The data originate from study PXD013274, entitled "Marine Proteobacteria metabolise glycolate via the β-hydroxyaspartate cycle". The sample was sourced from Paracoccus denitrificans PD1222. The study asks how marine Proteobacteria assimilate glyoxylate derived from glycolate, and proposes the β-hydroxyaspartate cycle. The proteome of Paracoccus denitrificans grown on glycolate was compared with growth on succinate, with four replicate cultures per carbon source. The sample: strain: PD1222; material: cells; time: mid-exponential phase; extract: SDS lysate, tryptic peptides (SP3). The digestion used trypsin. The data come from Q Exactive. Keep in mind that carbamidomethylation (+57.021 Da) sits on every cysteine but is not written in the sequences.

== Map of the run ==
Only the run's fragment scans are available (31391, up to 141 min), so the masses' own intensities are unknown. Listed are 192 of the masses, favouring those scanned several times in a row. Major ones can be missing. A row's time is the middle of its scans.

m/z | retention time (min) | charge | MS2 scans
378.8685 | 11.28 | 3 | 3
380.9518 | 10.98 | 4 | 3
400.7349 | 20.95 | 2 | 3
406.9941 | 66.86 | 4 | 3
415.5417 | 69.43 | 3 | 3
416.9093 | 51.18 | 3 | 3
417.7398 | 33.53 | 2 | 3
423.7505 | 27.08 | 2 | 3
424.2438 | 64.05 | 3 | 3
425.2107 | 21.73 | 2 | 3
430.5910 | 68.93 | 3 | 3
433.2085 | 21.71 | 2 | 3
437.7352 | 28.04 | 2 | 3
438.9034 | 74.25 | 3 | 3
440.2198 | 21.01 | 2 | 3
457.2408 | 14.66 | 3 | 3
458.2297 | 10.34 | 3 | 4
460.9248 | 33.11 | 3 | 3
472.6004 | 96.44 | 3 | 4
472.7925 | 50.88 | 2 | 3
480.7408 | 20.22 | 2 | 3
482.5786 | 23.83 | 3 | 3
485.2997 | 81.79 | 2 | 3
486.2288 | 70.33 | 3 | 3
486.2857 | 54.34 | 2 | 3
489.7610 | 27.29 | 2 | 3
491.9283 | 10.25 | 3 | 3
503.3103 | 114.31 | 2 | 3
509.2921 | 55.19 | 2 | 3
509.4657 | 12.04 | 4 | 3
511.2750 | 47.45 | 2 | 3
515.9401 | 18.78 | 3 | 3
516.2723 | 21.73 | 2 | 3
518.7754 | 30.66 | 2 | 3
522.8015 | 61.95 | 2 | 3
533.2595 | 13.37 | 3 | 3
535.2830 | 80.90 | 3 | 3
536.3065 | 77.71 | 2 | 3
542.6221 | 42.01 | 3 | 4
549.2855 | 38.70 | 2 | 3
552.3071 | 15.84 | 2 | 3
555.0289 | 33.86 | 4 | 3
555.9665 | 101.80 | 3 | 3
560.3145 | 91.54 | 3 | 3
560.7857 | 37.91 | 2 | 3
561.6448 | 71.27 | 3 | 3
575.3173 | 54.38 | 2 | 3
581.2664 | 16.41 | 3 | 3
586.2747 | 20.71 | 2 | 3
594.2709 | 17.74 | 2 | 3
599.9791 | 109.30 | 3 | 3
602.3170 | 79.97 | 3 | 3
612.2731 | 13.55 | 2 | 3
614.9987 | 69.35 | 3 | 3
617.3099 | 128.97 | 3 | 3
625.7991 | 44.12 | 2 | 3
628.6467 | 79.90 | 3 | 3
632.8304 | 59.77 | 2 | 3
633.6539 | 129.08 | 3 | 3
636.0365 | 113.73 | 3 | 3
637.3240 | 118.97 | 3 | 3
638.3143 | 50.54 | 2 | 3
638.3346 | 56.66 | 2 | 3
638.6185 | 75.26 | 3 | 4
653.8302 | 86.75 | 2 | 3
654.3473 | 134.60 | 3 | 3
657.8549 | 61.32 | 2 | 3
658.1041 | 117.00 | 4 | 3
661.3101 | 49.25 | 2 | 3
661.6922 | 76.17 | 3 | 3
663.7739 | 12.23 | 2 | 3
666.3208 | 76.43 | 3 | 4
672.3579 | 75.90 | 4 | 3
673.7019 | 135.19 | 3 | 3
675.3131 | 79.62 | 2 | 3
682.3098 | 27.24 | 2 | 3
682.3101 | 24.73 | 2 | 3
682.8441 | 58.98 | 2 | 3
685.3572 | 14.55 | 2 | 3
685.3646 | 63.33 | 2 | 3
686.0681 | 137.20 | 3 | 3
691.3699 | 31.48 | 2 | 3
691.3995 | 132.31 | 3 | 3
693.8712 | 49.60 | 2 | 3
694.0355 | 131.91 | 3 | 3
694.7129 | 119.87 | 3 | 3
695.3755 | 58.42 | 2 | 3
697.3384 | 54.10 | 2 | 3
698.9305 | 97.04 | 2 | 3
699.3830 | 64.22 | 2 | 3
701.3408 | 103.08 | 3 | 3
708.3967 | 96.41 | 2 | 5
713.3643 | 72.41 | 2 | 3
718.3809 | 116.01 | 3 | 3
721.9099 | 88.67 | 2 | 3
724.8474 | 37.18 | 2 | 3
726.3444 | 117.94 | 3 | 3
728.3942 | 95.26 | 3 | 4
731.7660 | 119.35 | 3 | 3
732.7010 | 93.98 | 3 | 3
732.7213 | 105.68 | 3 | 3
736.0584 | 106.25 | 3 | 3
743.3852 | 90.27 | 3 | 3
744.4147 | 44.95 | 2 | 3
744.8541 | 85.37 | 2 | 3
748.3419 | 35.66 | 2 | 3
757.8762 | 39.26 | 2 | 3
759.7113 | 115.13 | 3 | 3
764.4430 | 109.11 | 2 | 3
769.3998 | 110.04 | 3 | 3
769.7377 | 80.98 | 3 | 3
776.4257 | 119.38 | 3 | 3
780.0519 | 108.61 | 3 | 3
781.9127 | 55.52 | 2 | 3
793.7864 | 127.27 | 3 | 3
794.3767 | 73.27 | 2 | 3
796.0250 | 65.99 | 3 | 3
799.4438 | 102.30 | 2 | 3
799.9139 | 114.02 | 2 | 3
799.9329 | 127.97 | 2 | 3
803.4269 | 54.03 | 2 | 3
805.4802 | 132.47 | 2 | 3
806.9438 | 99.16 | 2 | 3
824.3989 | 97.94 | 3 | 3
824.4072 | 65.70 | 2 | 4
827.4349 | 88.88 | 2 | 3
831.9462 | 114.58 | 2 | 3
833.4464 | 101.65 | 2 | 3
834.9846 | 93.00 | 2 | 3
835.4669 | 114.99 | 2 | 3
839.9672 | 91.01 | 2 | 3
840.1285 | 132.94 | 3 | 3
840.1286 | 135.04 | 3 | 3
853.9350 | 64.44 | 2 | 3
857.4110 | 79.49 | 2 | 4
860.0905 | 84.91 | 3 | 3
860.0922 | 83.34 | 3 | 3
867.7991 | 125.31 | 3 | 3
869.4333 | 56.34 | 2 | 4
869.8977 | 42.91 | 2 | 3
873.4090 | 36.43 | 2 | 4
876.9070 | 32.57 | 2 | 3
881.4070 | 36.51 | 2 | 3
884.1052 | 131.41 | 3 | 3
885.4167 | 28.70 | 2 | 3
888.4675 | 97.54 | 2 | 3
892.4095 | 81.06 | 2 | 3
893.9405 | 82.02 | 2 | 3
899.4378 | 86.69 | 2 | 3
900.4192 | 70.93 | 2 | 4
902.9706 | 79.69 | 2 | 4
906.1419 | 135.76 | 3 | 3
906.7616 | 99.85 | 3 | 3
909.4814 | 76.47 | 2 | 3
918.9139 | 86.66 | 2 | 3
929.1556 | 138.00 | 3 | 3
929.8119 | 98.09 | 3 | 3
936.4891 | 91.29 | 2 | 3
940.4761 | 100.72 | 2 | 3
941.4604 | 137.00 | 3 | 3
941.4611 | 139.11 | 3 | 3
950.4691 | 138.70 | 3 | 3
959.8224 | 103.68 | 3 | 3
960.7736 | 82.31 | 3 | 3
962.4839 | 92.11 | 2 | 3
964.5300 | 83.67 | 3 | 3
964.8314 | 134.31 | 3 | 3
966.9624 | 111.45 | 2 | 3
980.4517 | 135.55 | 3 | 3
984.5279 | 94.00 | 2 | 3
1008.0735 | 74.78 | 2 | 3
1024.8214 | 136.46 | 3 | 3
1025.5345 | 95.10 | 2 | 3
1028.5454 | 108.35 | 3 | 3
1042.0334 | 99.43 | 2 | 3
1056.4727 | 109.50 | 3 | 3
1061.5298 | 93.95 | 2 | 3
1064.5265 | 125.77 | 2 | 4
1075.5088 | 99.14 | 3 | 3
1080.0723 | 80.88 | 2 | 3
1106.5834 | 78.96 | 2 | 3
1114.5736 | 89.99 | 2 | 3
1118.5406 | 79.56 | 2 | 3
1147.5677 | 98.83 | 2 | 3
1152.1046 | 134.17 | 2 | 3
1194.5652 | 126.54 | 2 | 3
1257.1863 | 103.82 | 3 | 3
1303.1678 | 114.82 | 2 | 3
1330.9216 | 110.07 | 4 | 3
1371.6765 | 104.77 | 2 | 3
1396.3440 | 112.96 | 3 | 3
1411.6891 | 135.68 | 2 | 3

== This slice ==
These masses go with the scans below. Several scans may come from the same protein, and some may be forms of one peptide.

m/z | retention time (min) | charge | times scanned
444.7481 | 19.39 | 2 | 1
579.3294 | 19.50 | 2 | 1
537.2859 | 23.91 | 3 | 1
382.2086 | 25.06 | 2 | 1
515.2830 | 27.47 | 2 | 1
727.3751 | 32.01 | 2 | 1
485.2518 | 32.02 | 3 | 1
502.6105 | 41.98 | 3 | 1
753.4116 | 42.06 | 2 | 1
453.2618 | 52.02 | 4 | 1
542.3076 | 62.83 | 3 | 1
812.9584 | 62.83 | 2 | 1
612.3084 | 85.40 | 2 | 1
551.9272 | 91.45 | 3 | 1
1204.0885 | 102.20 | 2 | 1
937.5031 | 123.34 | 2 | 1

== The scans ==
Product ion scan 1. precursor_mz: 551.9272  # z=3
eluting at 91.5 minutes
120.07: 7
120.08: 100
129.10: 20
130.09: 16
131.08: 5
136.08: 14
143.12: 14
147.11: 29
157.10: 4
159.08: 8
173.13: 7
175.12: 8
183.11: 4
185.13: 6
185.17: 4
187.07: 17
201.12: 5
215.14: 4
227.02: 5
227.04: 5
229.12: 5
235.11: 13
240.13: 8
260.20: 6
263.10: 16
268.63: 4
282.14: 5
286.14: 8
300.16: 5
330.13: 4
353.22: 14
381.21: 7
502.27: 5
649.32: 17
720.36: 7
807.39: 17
Hits:
- EGVIADFDSAEEMIK, 99%
Protein: Cell shape-determining protein MreB (mreB, A1B9A4)
Ions assigned: 120.08: imm F; 129.10: y1-18; 130.09: y1-17; 147.11: y1; 157.10: int. GV; 159.08: a2; 185.13: int. IA; 187.07: b2; 235.11: int. DF-28; 260.20: y2; 263.10: int. DF; 286.14: b3; 300.16: int. IAD; 330.13: int. AEE; 381.21: b4-18; 502.27: y4-18; 649.32: y5; 720.36: y6; 807.39: y7

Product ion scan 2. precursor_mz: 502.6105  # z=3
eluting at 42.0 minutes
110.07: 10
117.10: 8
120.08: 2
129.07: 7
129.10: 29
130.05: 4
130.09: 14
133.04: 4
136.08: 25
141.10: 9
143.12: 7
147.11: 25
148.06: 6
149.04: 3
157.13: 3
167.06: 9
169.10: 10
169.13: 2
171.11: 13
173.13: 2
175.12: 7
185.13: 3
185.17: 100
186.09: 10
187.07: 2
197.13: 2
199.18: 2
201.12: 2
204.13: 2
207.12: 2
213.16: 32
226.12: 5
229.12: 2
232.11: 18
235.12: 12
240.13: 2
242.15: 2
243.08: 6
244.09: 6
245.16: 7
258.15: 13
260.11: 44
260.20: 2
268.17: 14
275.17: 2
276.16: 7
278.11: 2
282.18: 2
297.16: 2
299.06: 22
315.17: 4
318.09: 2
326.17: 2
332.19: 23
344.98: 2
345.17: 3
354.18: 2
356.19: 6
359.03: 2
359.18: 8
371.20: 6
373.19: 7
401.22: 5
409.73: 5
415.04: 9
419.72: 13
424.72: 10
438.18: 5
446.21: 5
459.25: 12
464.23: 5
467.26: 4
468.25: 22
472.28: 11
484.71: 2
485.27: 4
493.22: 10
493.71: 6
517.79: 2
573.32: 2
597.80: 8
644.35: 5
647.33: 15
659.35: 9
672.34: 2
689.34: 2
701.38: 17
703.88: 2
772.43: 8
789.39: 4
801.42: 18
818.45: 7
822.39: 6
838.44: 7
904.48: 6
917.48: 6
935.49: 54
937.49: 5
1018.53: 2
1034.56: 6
Hits:
- VIVCVPHGATPVEK, 99%
Protein: Cell shape-determining protein MreB (mreB, A1B9A4)
Ions assigned: 110.07: imm H; 129.07: int. GA; 129.10: y1-18; 130.09: y1-17; 133.04: imm C(cam); 147.11: y1; 169.13: int. VP-28; 185.17: a2; 197.13: int. VP; 201.12: int. VE-28; 207.12: int. PH-28; 213.16: b2; 229.12: int. VE; 232.11: int. VC-28; 235.12: int. PH; 258.15: y2-18; 260.11: int. VC; 276.16: y2; 326.17: int. PVE; 359.18: int. VCV; 373.19: int. IVC; 419.72: y8(2+); 459.25: y9-18(2+); 464.23: int. PHGAT; 467.26: b9(2+); 468.25: y9(2+); 472.28: y4; 517.79: b10(2+); 573.32: y5; 597.80: y11(2+); 644.35: y6; 647.33: y12(2+); 701.38: y7; 703.88: y13(2+); 838.44: y8; 917.48: y9-18; 935.49: y9; 1034.56: b10

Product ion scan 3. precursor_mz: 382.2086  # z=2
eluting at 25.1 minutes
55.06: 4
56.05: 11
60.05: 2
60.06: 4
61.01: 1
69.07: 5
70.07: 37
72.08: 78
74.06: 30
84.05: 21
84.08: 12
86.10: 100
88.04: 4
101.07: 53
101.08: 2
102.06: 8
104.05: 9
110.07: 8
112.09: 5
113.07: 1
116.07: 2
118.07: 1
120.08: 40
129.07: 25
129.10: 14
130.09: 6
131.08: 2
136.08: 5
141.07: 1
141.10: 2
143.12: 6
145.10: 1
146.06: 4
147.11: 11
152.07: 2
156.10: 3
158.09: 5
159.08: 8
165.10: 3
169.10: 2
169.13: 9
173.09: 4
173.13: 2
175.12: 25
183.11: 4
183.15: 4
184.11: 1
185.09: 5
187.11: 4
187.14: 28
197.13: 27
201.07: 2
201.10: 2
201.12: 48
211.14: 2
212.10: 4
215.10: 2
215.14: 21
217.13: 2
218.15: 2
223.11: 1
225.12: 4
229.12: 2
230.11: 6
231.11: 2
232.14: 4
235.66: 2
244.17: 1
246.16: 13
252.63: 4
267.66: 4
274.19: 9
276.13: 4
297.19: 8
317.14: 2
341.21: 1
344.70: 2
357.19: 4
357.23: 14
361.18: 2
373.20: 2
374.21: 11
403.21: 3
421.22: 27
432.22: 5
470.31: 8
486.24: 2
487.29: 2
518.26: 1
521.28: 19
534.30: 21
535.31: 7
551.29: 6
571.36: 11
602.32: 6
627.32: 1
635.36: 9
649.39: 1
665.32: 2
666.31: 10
Hits:
- GATIM[Oxidation]VR, 65%
Protein: Cell shape-determining protein MreB (mreB, A1B9A4), if the peptide is right
Ions assigned: 72.08: imm V; 74.06: imm T; 86.10: imm L/I; 101.07: a2; 104.05: imm M; 112.09: imm R-17; 129.07: b2; 158.09: y1-17; 175.12: y1; 212.10: b3-18; 230.11: b3; 235.66: y4-64(2+); 267.66: y4(2+); 274.19: y2; 344.70: y6-18(2+); 357.23: y3-64; 373.20: precursor-18(2+); 421.22: y3; 470.31: y4-64; 571.36: y5-64; 635.36: y5

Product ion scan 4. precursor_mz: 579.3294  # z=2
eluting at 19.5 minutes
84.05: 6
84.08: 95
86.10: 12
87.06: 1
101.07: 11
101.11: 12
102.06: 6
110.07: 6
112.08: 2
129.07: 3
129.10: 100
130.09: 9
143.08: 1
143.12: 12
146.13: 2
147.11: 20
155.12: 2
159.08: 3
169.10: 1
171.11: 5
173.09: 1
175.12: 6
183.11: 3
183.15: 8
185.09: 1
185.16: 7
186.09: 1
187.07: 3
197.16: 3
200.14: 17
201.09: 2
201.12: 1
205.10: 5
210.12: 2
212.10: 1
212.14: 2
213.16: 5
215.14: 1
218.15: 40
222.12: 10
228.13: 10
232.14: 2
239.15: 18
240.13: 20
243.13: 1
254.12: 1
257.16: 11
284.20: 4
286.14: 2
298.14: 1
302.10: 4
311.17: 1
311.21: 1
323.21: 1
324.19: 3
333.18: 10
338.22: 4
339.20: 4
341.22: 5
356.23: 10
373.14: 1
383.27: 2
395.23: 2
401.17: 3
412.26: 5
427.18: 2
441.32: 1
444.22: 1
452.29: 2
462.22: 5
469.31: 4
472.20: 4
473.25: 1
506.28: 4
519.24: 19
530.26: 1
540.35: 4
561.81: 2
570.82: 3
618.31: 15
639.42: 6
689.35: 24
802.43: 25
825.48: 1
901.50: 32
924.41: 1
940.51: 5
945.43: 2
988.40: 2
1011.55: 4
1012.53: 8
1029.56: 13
Hits:
- KQVLAVGEDAK, 99%
Protein: Cell shape-determining protein MreB (mreB, A1B9A4)
Ions assigned: 84.05: imm E-18; 84.08: imm K-17; 86.10: imm L/I; 101.07: imm Q; 101.11: a1; 102.06: imm E; 129.10: y1-18; 130.09: y1-17; 143.12: int. AV-28; 147.11: y1; 159.08: int. GE-28; 171.11: int. AV; 185.16: int. VL-28; 187.07: int. GE; 200.14: y2-18; 201.12: y2-17; 213.16: int. VL; 218.15: y2; 228.13: int. QV; 239.15: b2-18; 240.13: b2-17; 257.16: b2; 284.20: int. VLA; 286.14: int. VGE; 302.10: int. GED; 311.21: b6-18(2+); 333.18: y3; 338.22: b3-18; 339.20: b3-17; 341.22: int. QVL; 356.23: b3; 373.14: int. GEDA; 383.27: int. VLAV; 401.17: int. VGED; 412.26: int. QVLA; 441.32: a4; 452.29: b4-17; 462.22: y4; 469.31: b4; 506.28: b10(2+); 519.24: y5; 540.35: b5; 570.82: precursor-17(2+); 618.31: y6; 639.42: b6; 689.35: y7; 802.43: y8; 825.48: b8; 901.50: y9; 940.51: b9; 1011.55: b10; 1012.53: y10-17; 1029.56: y10

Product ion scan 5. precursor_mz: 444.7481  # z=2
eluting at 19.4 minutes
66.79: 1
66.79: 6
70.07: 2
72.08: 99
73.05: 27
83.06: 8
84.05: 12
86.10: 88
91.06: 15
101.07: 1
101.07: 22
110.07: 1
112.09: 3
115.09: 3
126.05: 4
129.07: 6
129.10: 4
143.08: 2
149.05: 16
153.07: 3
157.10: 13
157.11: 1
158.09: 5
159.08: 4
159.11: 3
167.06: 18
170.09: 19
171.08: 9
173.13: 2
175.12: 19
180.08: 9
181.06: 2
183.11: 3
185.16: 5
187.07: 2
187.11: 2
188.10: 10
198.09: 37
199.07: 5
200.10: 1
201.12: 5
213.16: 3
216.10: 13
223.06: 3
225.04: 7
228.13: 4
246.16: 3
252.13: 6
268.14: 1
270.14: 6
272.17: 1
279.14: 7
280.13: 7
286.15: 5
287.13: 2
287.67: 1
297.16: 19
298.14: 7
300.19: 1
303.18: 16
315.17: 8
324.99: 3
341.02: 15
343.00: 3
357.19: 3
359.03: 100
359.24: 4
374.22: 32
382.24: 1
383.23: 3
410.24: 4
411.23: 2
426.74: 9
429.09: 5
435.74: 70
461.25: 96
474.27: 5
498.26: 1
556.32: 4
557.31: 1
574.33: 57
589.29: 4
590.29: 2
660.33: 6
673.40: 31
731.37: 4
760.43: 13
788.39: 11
Hits:
- QSVLSAGAR, 99%
Protein: Cell shape-determining protein MreB (mreB, A1B9A4)
Ions assigned: 72.08: imm V; 84.05: imm Q-17; 86.10: imm L/I; 101.07: a1; 112.09: imm R-17; 129.07: int. AG; 157.11: y1-18; 158.09: y1-17; 159.08: int. SA; 159.11: int. SV-28; 173.13: int. LS-28; 175.12: y1; 183.11: int. LS-18; 185.16: int. VL-28; 187.11: int. SV; 188.10: a2; 198.09: b2-18; 199.07: b2-17; 200.10: int. AGA; 201.12: int. LS; 213.16: int. VL; 216.10: b2; 246.16: y2; 286.15: y3-17; 287.13: int. SAGA; 287.67: y6(2+); 297.16: b3-18; 298.14: b3-17; 300.19: int. SVL; 303.18: y3; 315.17: b3; 357.19: y4-17; 374.22: y4; 410.24: b4-18; 411.23: b4-17; 435.74: precursor-18(2+); 461.25: y5; 498.26: b5-17; 556.32: y6-18; 557.31: y6-17; 574.33: y6; 673.40: y7; 760.43: y8

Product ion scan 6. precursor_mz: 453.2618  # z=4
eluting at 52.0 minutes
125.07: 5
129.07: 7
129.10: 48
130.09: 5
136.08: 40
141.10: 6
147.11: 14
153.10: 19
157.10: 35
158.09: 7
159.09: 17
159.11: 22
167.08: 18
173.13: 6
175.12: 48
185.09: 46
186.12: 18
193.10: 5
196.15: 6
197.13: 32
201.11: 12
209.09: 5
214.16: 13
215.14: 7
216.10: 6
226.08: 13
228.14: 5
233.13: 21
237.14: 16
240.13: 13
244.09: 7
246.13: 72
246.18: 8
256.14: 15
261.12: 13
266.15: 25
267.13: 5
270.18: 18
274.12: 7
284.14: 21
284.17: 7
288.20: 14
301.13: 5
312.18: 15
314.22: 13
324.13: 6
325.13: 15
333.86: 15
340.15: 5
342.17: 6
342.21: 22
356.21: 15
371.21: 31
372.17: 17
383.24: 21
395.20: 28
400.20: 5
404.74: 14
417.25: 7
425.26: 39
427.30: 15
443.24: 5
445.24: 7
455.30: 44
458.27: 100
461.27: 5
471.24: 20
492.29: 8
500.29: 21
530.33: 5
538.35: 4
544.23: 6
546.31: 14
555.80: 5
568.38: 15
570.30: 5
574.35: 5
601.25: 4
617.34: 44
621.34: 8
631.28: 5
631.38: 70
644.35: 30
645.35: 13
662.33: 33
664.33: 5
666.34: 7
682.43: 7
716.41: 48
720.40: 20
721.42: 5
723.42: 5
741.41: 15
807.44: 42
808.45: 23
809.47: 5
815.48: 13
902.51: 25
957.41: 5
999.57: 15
Hits:
- GKGVILNEPSVVAYHVK, 99%
Protein: Cell shape-determining protein MreB (mreB, A1B9A4)
Ions assigned: 129.10: y1-18; 130.09: y1-17; 136.08: imm Y; 147.11: y1; 186.12: b2; 246.18: y2; 270.18: int. GVI; 314.22: a4; 333.86: y9(3+); 342.21: b4; 372.17: int. AYH; 383.24: y3; 400.20: int. YHV; 427.30: a5; 443.24: y8-17(2+); 455.30: b5; 471.24: int. VAYH; 500.29: y9(2+); 546.31: y4; 555.80: y10-18(2+); 568.38: b6; 617.34: y5; 682.43: b7; 716.41: y6; 815.48: y7; 902.51: y8; 999.57: y9

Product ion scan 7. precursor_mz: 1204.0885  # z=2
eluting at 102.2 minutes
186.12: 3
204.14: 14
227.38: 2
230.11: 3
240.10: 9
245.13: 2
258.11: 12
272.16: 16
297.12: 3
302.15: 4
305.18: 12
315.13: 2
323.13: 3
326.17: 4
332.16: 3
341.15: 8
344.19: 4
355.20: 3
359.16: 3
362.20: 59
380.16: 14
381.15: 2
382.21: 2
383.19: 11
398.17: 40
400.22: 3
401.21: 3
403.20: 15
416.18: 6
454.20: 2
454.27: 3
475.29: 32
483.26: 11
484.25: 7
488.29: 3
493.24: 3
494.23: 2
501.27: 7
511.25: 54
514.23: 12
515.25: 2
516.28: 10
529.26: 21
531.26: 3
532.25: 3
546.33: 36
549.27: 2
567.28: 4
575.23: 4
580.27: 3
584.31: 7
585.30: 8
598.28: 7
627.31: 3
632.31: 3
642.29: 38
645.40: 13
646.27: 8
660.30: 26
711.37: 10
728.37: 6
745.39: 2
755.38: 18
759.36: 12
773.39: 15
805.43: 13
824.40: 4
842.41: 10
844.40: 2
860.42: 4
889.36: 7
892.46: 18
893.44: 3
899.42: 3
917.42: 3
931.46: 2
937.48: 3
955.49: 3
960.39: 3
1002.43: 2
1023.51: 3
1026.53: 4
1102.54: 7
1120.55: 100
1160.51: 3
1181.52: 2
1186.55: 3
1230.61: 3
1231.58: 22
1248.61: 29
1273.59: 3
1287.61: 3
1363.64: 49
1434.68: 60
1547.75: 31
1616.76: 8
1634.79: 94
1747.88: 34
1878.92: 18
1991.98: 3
Hits:
- EQTGLMISLADQPMSCVALGTGK, 99%
Protein: Cell shape-determining protein MreB (mreB, A1B9A4)
Ions assigned: 186.12: y2-18; 204.14: y2; 230.11: a2; 240.10: b2-18; 245.13: int. LM; 258.11: b2; 272.16: int. TGL; 302.15: int. GLM; 305.18: y3; 315.13: int. ADQ; 332.16: int. MIS; 341.15: b3-18; 344.19: y4-18; 359.16: b3; 362.20: y4; 398.17: b4-18; 400.22: int. QTGL; 403.20: int. TGLM; 416.18: b4; 475.29: y5; 501.27: a5; 511.25: b5-18; 529.26: b5; 546.33: y6; 575.23: int. PMSCV; 632.31: a6; 642.29: b6-18; 646.27: int. PMSCVA; 660.30: b6; 745.39: a7; 755.38: b7-18; 773.39: b7; 805.43: y8; 842.41: b8-18; 860.42: b8; 892.46: y9; 955.49: b9-18; 1023.51: y10; 1026.53: b10-18; 1102.54: y11-18; 1120.55: y11; 1230.61: y12-18; 1231.58: y12-17; 1248.61: y12; 1363.64: y13; 1434.68: y14; 1547.75: y15; 1616.76: y16-18; 1634.79: y16; 1747.88: y17; 1878.92: y18; 1991.98: y19

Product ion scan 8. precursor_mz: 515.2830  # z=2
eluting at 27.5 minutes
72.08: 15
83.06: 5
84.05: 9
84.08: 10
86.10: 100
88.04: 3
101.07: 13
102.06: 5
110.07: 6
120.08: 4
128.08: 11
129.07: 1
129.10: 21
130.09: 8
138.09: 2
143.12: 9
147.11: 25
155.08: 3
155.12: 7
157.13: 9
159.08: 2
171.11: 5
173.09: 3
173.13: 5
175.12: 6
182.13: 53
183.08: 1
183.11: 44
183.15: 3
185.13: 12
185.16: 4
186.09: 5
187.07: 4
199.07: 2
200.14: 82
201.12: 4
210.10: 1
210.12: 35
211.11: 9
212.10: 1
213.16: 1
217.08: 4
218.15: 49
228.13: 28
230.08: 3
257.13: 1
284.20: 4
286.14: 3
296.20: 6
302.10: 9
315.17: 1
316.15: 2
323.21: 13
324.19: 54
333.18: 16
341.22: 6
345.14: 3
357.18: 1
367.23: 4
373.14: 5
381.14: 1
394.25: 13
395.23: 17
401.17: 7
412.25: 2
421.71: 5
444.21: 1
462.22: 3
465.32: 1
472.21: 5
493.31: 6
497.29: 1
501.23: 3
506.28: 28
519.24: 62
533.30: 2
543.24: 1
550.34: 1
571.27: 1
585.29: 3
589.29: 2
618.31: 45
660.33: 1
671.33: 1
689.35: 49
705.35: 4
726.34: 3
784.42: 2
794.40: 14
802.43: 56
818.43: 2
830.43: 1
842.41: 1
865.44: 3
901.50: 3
Relative to scan 4, the neutral mass is about 128.09 Da lighter. Recurring here: that scan's y2, y3, y4, y5, y6, y7, y8 and y9. Moved by the same mass: scan 4's b3 to 228.13 (b2 here), b4 to 341.22 (b3 here), b5 to 412.25 (b4 here).
Hits:
- QVLAVGEDAK, 99%
Protein: Cell shape-determining protein MreB (mreB, A1B9A4)
Ions assigned: 72.08: imm V; 84.05: imm E-18; 84.08: imm K-17; 86.10: imm L/I; 88.04: imm D; 101.07: a1; 102.06: imm E; 129.10: y1-18; 130.09: y1-17; 143.12: int. AV-28; 147.11: y1; 157.13: int. LA-28; 159.08: int. GE-28; 171.11: int. AV; 185.13: int. LA; 185.16: int. VL-28; 187.07: int. GE; 200.14: a2; 201.12: y2-17; 210.12: b2-18; 211.11: b2-17; 213.16: int. VL; 218.15: y2; 228.13: b2; 284.20: int. VLA; 286.14: int. VGE; 302.10: int. GED; 315.17: y3-18; 316.15: y3-17; 323.21: b3-18; 324.19: b3-17; 333.18: y3; 341.22: b3; 357.18: int. AVGE; 373.14: int. GEDA; 394.25: b4-18; 395.23: b4-17; 401.17: int. VGED; 412.25: b4; 444.21: y4-18; 462.22: y4; 493.31: b5-18; 501.23: y5-18; 506.28: precursor-18(2+); 519.24: y5; 550.34: b6-18; 618.31: y6; 671.33: y7-18; 689.35: y7; 784.42: y8-18; 794.40: b8-18; 802.43: y8; 865.44: b9-18; 901.50: y9

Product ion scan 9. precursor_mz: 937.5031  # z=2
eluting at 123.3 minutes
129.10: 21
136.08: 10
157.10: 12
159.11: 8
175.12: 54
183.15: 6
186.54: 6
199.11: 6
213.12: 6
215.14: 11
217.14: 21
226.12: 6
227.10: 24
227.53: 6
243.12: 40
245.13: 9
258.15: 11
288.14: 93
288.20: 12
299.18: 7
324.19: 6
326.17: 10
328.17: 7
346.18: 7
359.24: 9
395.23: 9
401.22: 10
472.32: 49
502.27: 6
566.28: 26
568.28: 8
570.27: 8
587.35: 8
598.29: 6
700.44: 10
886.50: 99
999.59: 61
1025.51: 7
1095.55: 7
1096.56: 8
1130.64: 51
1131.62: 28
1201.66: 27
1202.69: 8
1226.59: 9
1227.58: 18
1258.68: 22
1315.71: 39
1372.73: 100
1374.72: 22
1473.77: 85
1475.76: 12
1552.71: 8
Hits:
- GVMLTGGGAMLGELDLALR, 90%
Protein: Cell shape-determining protein MreB (mreB, A1B9A4)
Ions assigned: 129.10: a2; 157.10: b2; 175.12: y1; 215.14: int. LT; 217.14: int. ML-28; 245.13: int. ML; 288.14: b3; 288.20: y2; 346.18: int. MLT; 359.24: y3; 401.22: b4; 472.32: y4; 502.27: b5; 587.35: y5; 598.29: b7-18; 700.44: y6; 886.50: y8; 999.59: y9; 1130.64: y10; 1201.66: y11; 1258.68: y12; 1315.71: y13; 1372.73: y14; 1473.77: y15

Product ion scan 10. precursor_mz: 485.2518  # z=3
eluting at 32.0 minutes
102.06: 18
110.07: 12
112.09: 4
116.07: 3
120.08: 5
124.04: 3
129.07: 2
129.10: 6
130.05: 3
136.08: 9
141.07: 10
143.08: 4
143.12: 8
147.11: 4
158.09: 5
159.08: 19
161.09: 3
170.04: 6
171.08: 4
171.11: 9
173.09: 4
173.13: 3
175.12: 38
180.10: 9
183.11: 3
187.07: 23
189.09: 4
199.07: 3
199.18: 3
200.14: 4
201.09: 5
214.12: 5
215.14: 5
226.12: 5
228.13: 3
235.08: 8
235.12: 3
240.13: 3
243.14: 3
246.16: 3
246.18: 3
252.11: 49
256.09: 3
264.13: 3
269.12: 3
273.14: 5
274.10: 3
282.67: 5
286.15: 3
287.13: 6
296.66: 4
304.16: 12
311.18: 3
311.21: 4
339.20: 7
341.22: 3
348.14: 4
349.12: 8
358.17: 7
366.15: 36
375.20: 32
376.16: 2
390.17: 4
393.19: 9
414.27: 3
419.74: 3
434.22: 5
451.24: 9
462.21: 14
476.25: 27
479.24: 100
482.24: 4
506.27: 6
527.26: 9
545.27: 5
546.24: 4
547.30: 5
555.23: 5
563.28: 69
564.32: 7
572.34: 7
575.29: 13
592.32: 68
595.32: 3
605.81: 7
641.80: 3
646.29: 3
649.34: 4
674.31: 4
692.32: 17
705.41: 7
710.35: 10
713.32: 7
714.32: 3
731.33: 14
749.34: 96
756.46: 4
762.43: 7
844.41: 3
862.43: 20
Hits:
- NHNLLIGESTAER, 99%
Protein: Cell shape-determining protein MreB (mreB, A1B9A4)
Ions assigned: 102.06: imm E; 110.07: imm H; 112.09: imm R-17; 143.12: int. IG-28; 158.09: y1-17; 159.08: int. GE-28; 161.09: int. ST-28; 171.08: int. ST-18; 171.11: int. IG; 173.09: int. TA; 175.12: y1; 187.07: int. GE; 189.09: int. ST; 200.14: int. NL-28; 201.09: int. AE; 228.13: int. NL; 235.08: b2-17; 252.11: b2; 256.09: int. GES-18; 273.14: y5-18(2+); 274.10: int. GES; 286.15: y2-18; 287.13: y2-17; 296.66: b5(2+); 304.16: y2; 341.22: int. NLL; 348.14: b3-18; 349.12: b3-17; 358.17: y3-17; 366.15: b3; 375.20: y3; 451.24: a4; 462.21: b4-17; 476.25: y4; 479.24: b4; 545.27: y5-18; 563.28: y5; 564.32: a5; 575.29: b5-17; 592.32: b5; 674.31: y6-18; 692.32: y6; 705.41: b6; 731.33: y7-18; 749.34: y7; 762.43: b7; 844.41: y8-18; 862.43: y8

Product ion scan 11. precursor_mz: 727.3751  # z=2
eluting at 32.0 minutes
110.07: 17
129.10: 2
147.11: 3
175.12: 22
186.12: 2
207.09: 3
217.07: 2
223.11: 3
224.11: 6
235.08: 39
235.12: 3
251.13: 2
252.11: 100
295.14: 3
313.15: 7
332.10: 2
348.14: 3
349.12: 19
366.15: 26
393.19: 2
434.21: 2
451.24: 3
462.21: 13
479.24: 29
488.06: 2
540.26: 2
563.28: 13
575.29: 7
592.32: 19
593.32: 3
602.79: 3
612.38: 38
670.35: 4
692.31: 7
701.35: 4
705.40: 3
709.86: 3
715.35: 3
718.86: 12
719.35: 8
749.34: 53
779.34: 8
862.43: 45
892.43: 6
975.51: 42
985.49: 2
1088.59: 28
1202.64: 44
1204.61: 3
The same neutral mass as scan 10, at another charge and at about the same time. The peaks in common include scan 10's b4, b5, b6, y1, y5, y6, y7 and y8.
Hits:
- NHNLLIGESTAER, 99%
Protein: Cell shape-determining protein MreB (mreB, A1B9A4)
Ions assigned: 110.07: imm H; 175.12: y1; 224.11: a2; 235.08: b2-17; 252.11: b2; 348.14: b3-18; 349.12: b3-17; 366.15: b3; 451.24: a4; 462.21: b4-17; 479.24: b4; 563.28: y5; 575.29: b5-17; 592.32: b5; 593.32: y11-17(2+); 670.35: y12(2+); 692.31: y6; 705.40: b6; 718.86: precursor-17(2+); 749.34: y7; 862.43: y8; 975.51: y9; 1088.59: y10; 1202.64: y11

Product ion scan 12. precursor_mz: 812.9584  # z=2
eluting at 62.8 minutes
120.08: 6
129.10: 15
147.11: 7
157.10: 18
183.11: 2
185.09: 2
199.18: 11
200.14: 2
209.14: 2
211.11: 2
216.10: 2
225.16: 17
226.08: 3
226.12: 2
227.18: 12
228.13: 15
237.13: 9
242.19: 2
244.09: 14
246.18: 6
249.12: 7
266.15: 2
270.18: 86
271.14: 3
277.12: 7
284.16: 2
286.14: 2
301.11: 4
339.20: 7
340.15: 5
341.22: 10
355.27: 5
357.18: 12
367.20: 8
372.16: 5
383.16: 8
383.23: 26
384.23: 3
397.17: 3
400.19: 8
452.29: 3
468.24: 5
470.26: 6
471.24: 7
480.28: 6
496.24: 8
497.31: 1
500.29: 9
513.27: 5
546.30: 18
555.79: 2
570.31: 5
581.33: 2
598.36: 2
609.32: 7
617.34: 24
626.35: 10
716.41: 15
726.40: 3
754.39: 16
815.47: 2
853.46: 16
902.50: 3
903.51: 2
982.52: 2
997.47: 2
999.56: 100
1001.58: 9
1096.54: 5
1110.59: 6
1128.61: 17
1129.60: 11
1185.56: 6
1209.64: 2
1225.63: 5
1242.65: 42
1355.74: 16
Relative to scan 6, this peptide measures about 185.12 Da lighter. Shared peaks include scan 6's y3, y4, y5, y6, y7, y8, y9 and y9(2+). Shifted by that mass: scan 6's b4 to 157.10 (b2 here), b5 to 270.18 (b3 here), b7 to 497.31 (b5 here).
Hits:
- GVILNEPSVVAYHVK, 99%
Protein: Cell shape-determining protein MreB (mreB, A1B9A4)
Ions assigned: 129.10: a2; 147.11: y1; 157.10: b2; 185.09: int. PS; 199.18: int. IL-28; 200.14: int. LN-28; 209.14: int. HV-28; 216.10: int. NE-28; 226.08: int. NE-18; 227.18: int. IL; 228.13: int. LN; 237.13: int. HV; 242.19: a3; 244.09: int. NE; 246.18: y2; 266.15: int. PSV-18; 270.18: b3; 284.16: int. PSV; 341.22: int. ILN; 357.18: int. LNE; 372.16: int. AYH; 383.23: y3; 470.26: int. ILNE; 471.24: int. VAYH; 480.28: b5-17; 497.31: b5; 500.29: y9(2+); 546.30: y4; 555.79: y10-18(2+); 598.36: a6; 609.32: b6-17; 617.34: y5; 626.35: b6; 716.41: y6; 726.40: y13-17(2+); 815.47: y7; 902.50: y8; 982.52: y9-17; 999.56: y9; 1110.59: y10-18; 1128.61: y10; 1225.63: b12-17; 1355.74: y12

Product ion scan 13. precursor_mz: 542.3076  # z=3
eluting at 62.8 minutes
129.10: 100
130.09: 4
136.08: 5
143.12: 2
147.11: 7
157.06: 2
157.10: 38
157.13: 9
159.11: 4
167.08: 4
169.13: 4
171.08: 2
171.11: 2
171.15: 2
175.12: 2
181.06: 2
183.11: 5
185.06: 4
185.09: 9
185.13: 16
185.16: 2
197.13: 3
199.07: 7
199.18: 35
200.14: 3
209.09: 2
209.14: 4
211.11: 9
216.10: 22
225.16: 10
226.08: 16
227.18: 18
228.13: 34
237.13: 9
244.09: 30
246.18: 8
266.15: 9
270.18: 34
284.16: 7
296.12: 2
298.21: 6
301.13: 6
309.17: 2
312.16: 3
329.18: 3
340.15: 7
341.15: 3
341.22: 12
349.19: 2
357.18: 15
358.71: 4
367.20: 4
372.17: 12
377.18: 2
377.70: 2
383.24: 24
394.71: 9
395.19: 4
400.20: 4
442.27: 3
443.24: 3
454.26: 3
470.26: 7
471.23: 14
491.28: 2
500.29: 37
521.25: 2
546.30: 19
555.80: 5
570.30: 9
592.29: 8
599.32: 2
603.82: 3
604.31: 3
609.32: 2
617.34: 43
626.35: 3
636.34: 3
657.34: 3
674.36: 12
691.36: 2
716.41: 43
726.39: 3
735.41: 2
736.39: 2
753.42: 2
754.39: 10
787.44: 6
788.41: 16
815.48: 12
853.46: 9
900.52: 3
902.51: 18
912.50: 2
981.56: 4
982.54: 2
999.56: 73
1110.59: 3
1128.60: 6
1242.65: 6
The same neutral mass as scan 12, in a different charge state and at about the same time. Recurring here: that scan's y4, y5, y6, y7, y8, y9, y9(2+) and y10.
Hits:
- GVILNEPSVVAYHVK, 99%
Protein: Cell shape-determining protein MreB (mreB, A1B9A4)
Ions assigned: 129.10: a2; 130.09: y1-17; 136.08: imm Y; 143.12: int. VA-28; 147.11: y1; 157.10: b2; 167.08: int. PS-18; 171.11: int. VA; 185.09: int. PS; 199.18: int. IL-28; 200.14: int. LN-28; 209.14: int. HV-28; 216.10: int. NE-28; 226.08: int. NE-18; 227.18: int. IL; 228.13: int. LN; 237.13: int. HV; 244.09: int. NE; 246.18: y2; 266.15: int. PSV-18; 270.18: b3; 284.16: int. PSV; 301.13: int. YH; 309.17: y5(2+); 341.22: int. ILN; 357.18: int. LNE; 358.71: y6(2+); 372.17: int. AYH; 383.24: y3; 400.20: int. YHV; 454.26: int. PSVVA; 470.26: int. ILNE; 471.23: int. VAYH; 491.28: y9-18(2+); 500.29: y9(2+); 546.30: y4; 555.80: y10-18(2+); 609.32: b6-17; 617.34: y5; 626.35: b6; 716.41: y6; 726.39: y13-17(2+); 815.48: y7; 902.51: y8; 982.54: y9-17; 999.56: y9; 1110.59: y10-18; 1128.60: y10
Probably mixed in: ALLLGQGLSGR, 2+, precursor 542.83. Ions: 175.12: y1; 185.13: b2; 298.21: b3; 674.36: y7; 787.44: y8; 900.52: y9

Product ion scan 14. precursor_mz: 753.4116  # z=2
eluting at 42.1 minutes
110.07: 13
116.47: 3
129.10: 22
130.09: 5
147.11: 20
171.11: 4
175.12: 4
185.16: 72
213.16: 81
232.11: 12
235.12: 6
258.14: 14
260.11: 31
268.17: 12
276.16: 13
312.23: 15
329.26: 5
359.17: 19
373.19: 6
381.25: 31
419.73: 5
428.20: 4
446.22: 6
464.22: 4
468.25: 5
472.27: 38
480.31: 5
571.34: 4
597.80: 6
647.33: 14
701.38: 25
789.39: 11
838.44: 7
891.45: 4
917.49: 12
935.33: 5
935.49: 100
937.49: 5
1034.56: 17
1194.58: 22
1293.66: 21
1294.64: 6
Same neutral mass as scan 2, at another charge and at about the same time. Recurring here: scan 2's y4, y7, y8, y8(2+), y9, y9(2+), y11(2+) and y12(2+).
Hits:
- VIVCVPHGATPVEK, 99%
Protein: Cell shape-determining protein MreB (mreB, A1B9A4)
Ions assigned: 110.07: imm H; 129.10: y1-18; 130.09: y1-17; 147.11: y1; 185.16: a2; 213.16: b2; 232.11: int. VC-28; 235.12: int. PH; 258.14: y2-18; 260.11: int. VC; 276.16: y2; 312.23: b3; 359.17: int. VCV; 373.19: int. IVC; 419.73: y8(2+); 464.22: int. PHGAT; 468.25: y9(2+); 472.27: y4; 571.34: b5; 597.80: y11(2+); 647.33: y12(2+); 701.38: y7; 838.44: y8; 917.49: y9-18; 935.49: y9; 1034.56: b10; 1194.58: y11; 1293.66: y12

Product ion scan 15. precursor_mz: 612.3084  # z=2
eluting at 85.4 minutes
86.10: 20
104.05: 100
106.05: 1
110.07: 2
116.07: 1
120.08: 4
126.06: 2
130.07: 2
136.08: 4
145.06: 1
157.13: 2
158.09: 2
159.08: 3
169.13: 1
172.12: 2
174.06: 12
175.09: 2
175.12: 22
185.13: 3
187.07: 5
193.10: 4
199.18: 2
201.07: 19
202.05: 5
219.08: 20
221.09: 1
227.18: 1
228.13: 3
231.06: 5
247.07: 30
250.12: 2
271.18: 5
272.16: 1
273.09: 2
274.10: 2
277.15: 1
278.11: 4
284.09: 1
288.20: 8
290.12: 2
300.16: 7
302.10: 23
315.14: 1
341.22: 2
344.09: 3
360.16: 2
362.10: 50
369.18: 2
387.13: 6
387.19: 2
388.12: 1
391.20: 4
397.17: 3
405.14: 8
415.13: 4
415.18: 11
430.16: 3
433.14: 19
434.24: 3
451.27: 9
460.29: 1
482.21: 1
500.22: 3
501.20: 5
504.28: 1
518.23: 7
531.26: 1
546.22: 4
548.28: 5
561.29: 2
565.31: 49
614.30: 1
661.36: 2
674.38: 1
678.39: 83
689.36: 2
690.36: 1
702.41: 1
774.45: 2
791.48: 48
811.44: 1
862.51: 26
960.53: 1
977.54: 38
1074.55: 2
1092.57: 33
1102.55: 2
Hits:
- MDDALINYLR, 99%
Protein: Cell shape-determining protein MreB (mreB, A1B9A4)
Ions assigned: 86.10: imm L/I; 104.05: imm M; 136.08: imm Y; 157.13: int. AL-28; 158.09: y1-17; 159.08: int. DA-28; 175.12: y1; 185.13: int. AL; 187.07: int. DA; 199.18: int. LI-28; 219.08: a2; 227.18: int. LI; 228.13: int. IN; 231.06: int. DD; 247.07: b2; 250.12: int. NY-28; 271.18: y2-17; 277.15: int. YL; 278.11: int. NY; 288.20: y2; 300.16: int. DAL; 302.10: int. DDA; 341.22: int. LIN; 344.09: b3-18; 362.10: b3; 391.20: int. INY; 405.14: a4; 415.13: b4-18; 415.18: int. DDAL; 433.14: b4; 434.24: y3-17; 451.27: y3; 504.28: int. LINY; 518.23: a5; 546.22: b5; 548.28: y4-17; 565.31: y4; 661.36: y5-17; 678.39: y5; 774.45: y6-17; 791.48: y6; 862.51: y7; 977.54: y8; 1074.55: y9-18; 1092.57: y9

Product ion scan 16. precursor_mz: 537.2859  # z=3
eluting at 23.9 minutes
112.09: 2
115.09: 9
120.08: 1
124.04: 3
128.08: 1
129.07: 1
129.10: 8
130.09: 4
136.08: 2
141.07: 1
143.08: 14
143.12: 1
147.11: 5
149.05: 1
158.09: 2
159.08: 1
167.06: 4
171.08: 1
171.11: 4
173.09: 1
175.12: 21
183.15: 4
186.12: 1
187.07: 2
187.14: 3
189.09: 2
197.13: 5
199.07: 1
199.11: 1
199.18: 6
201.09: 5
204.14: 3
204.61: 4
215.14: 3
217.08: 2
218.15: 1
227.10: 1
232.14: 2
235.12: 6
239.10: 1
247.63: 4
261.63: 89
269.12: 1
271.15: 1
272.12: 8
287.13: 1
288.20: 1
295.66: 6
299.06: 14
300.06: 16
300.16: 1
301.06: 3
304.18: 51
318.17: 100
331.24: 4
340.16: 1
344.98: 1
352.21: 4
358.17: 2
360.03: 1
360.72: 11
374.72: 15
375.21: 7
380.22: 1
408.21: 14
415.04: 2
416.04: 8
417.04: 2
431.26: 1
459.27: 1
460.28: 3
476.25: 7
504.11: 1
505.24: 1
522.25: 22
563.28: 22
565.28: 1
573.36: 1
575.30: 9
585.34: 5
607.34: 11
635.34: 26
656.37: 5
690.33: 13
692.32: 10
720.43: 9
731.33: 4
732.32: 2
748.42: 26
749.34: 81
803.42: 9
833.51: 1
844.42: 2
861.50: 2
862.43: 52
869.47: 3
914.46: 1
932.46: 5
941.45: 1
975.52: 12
Relative to scan 11, the neutral mass is about 156.10 Da heavier. The peaks in common include scan 11's y1, y5, y6, y7, y8 and y9. Shifted by that mass: that scan's b2 to 408.21 (b3 here), b3 to 522.25 (b4 here), b4 to 635.34 (b5 here), b5 to 748.42 (b6 here), b6 to 861.50 (b7 here).
Hits:
- RNHNLLIGESTAER, 99%
Protein: Cell shape-determining protein MreB (mreB, A1B9A4)
Ions assigned: 112.09: imm R-17; 143.12: int. IG-28; 158.09: y1-17; 159.08: int. GE-28; 171.08: int. ST-18; 171.11: int. IG; 173.09: int. TA; 175.12: y1; 187.07: int. GE; 189.09: int. ST; 199.07: int. ES-18; 201.09: int. AE; 204.61: b3(2+); 217.08: int. ES; 261.63: b4(2+); 271.15: b2; 287.13: y2-17; 318.17: b5(2+); 358.17: y3-17; 374.72: b6(2+); 380.22: a3; 408.21: b3; 431.26: b7(2+); 476.25: y4; 522.25: b4; 563.28: y5; 607.34: a5; 635.34: b5; 692.32: y6; 720.43: a6; 731.33: y7-18; 732.32: y7-17; 748.42: b6; 749.34: y7; 833.51: a7; 844.42: y8-18; 861.50: b7; 862.43: y8; 975.52: y9

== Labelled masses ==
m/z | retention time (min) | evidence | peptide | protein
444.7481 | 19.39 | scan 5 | QSVLSAGAR | mreB
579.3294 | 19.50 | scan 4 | KQVLAVGEDAK | mreB
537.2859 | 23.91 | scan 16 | RNHNLLIGESTAER | mreB
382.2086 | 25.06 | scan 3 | GATIM[Oxidation]VR (uncertain) | mreB, if the peptide is right
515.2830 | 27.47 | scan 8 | QVLAVGEDAK | mreB
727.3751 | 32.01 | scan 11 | NHNLLIGESTAER | mreB
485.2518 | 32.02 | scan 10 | NHNLLIGESTAER | mreB
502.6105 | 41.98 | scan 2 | VIVCVPHGATPVEK | mreB
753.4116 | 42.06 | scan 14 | VIVCVPHGATPVEK | mreB
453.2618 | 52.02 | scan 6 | GKGVILNEPSVVAYHVK | mreB
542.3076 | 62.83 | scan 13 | GVILNEPSVVAYHVK | mreB
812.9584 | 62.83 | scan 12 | GVILNEPSVVAYHVK | mreB
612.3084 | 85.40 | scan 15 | MDDALINYLR | mreB
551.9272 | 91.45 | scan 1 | EGVIADFDSAEEMIK | mreB
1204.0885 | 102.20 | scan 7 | EQTGLMISLADQPMSCVALGTGK | mreB
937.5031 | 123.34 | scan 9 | GVMLTGGGAMLGELDLALR | mreB

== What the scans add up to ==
- Scans 1, 2, 4, 5, 6, 7, 8, 9, 10, 11, 12, 13, 14, 15 and 16: 12 peptides of Cell shape-determining protein MreB (mreB, A1B9A4). These scans cover residues 48-64, 68-78, 96-110, 127-140, 145-153, 211-234 and 309-350 of its 366 residues. Scan 3 may belong here too.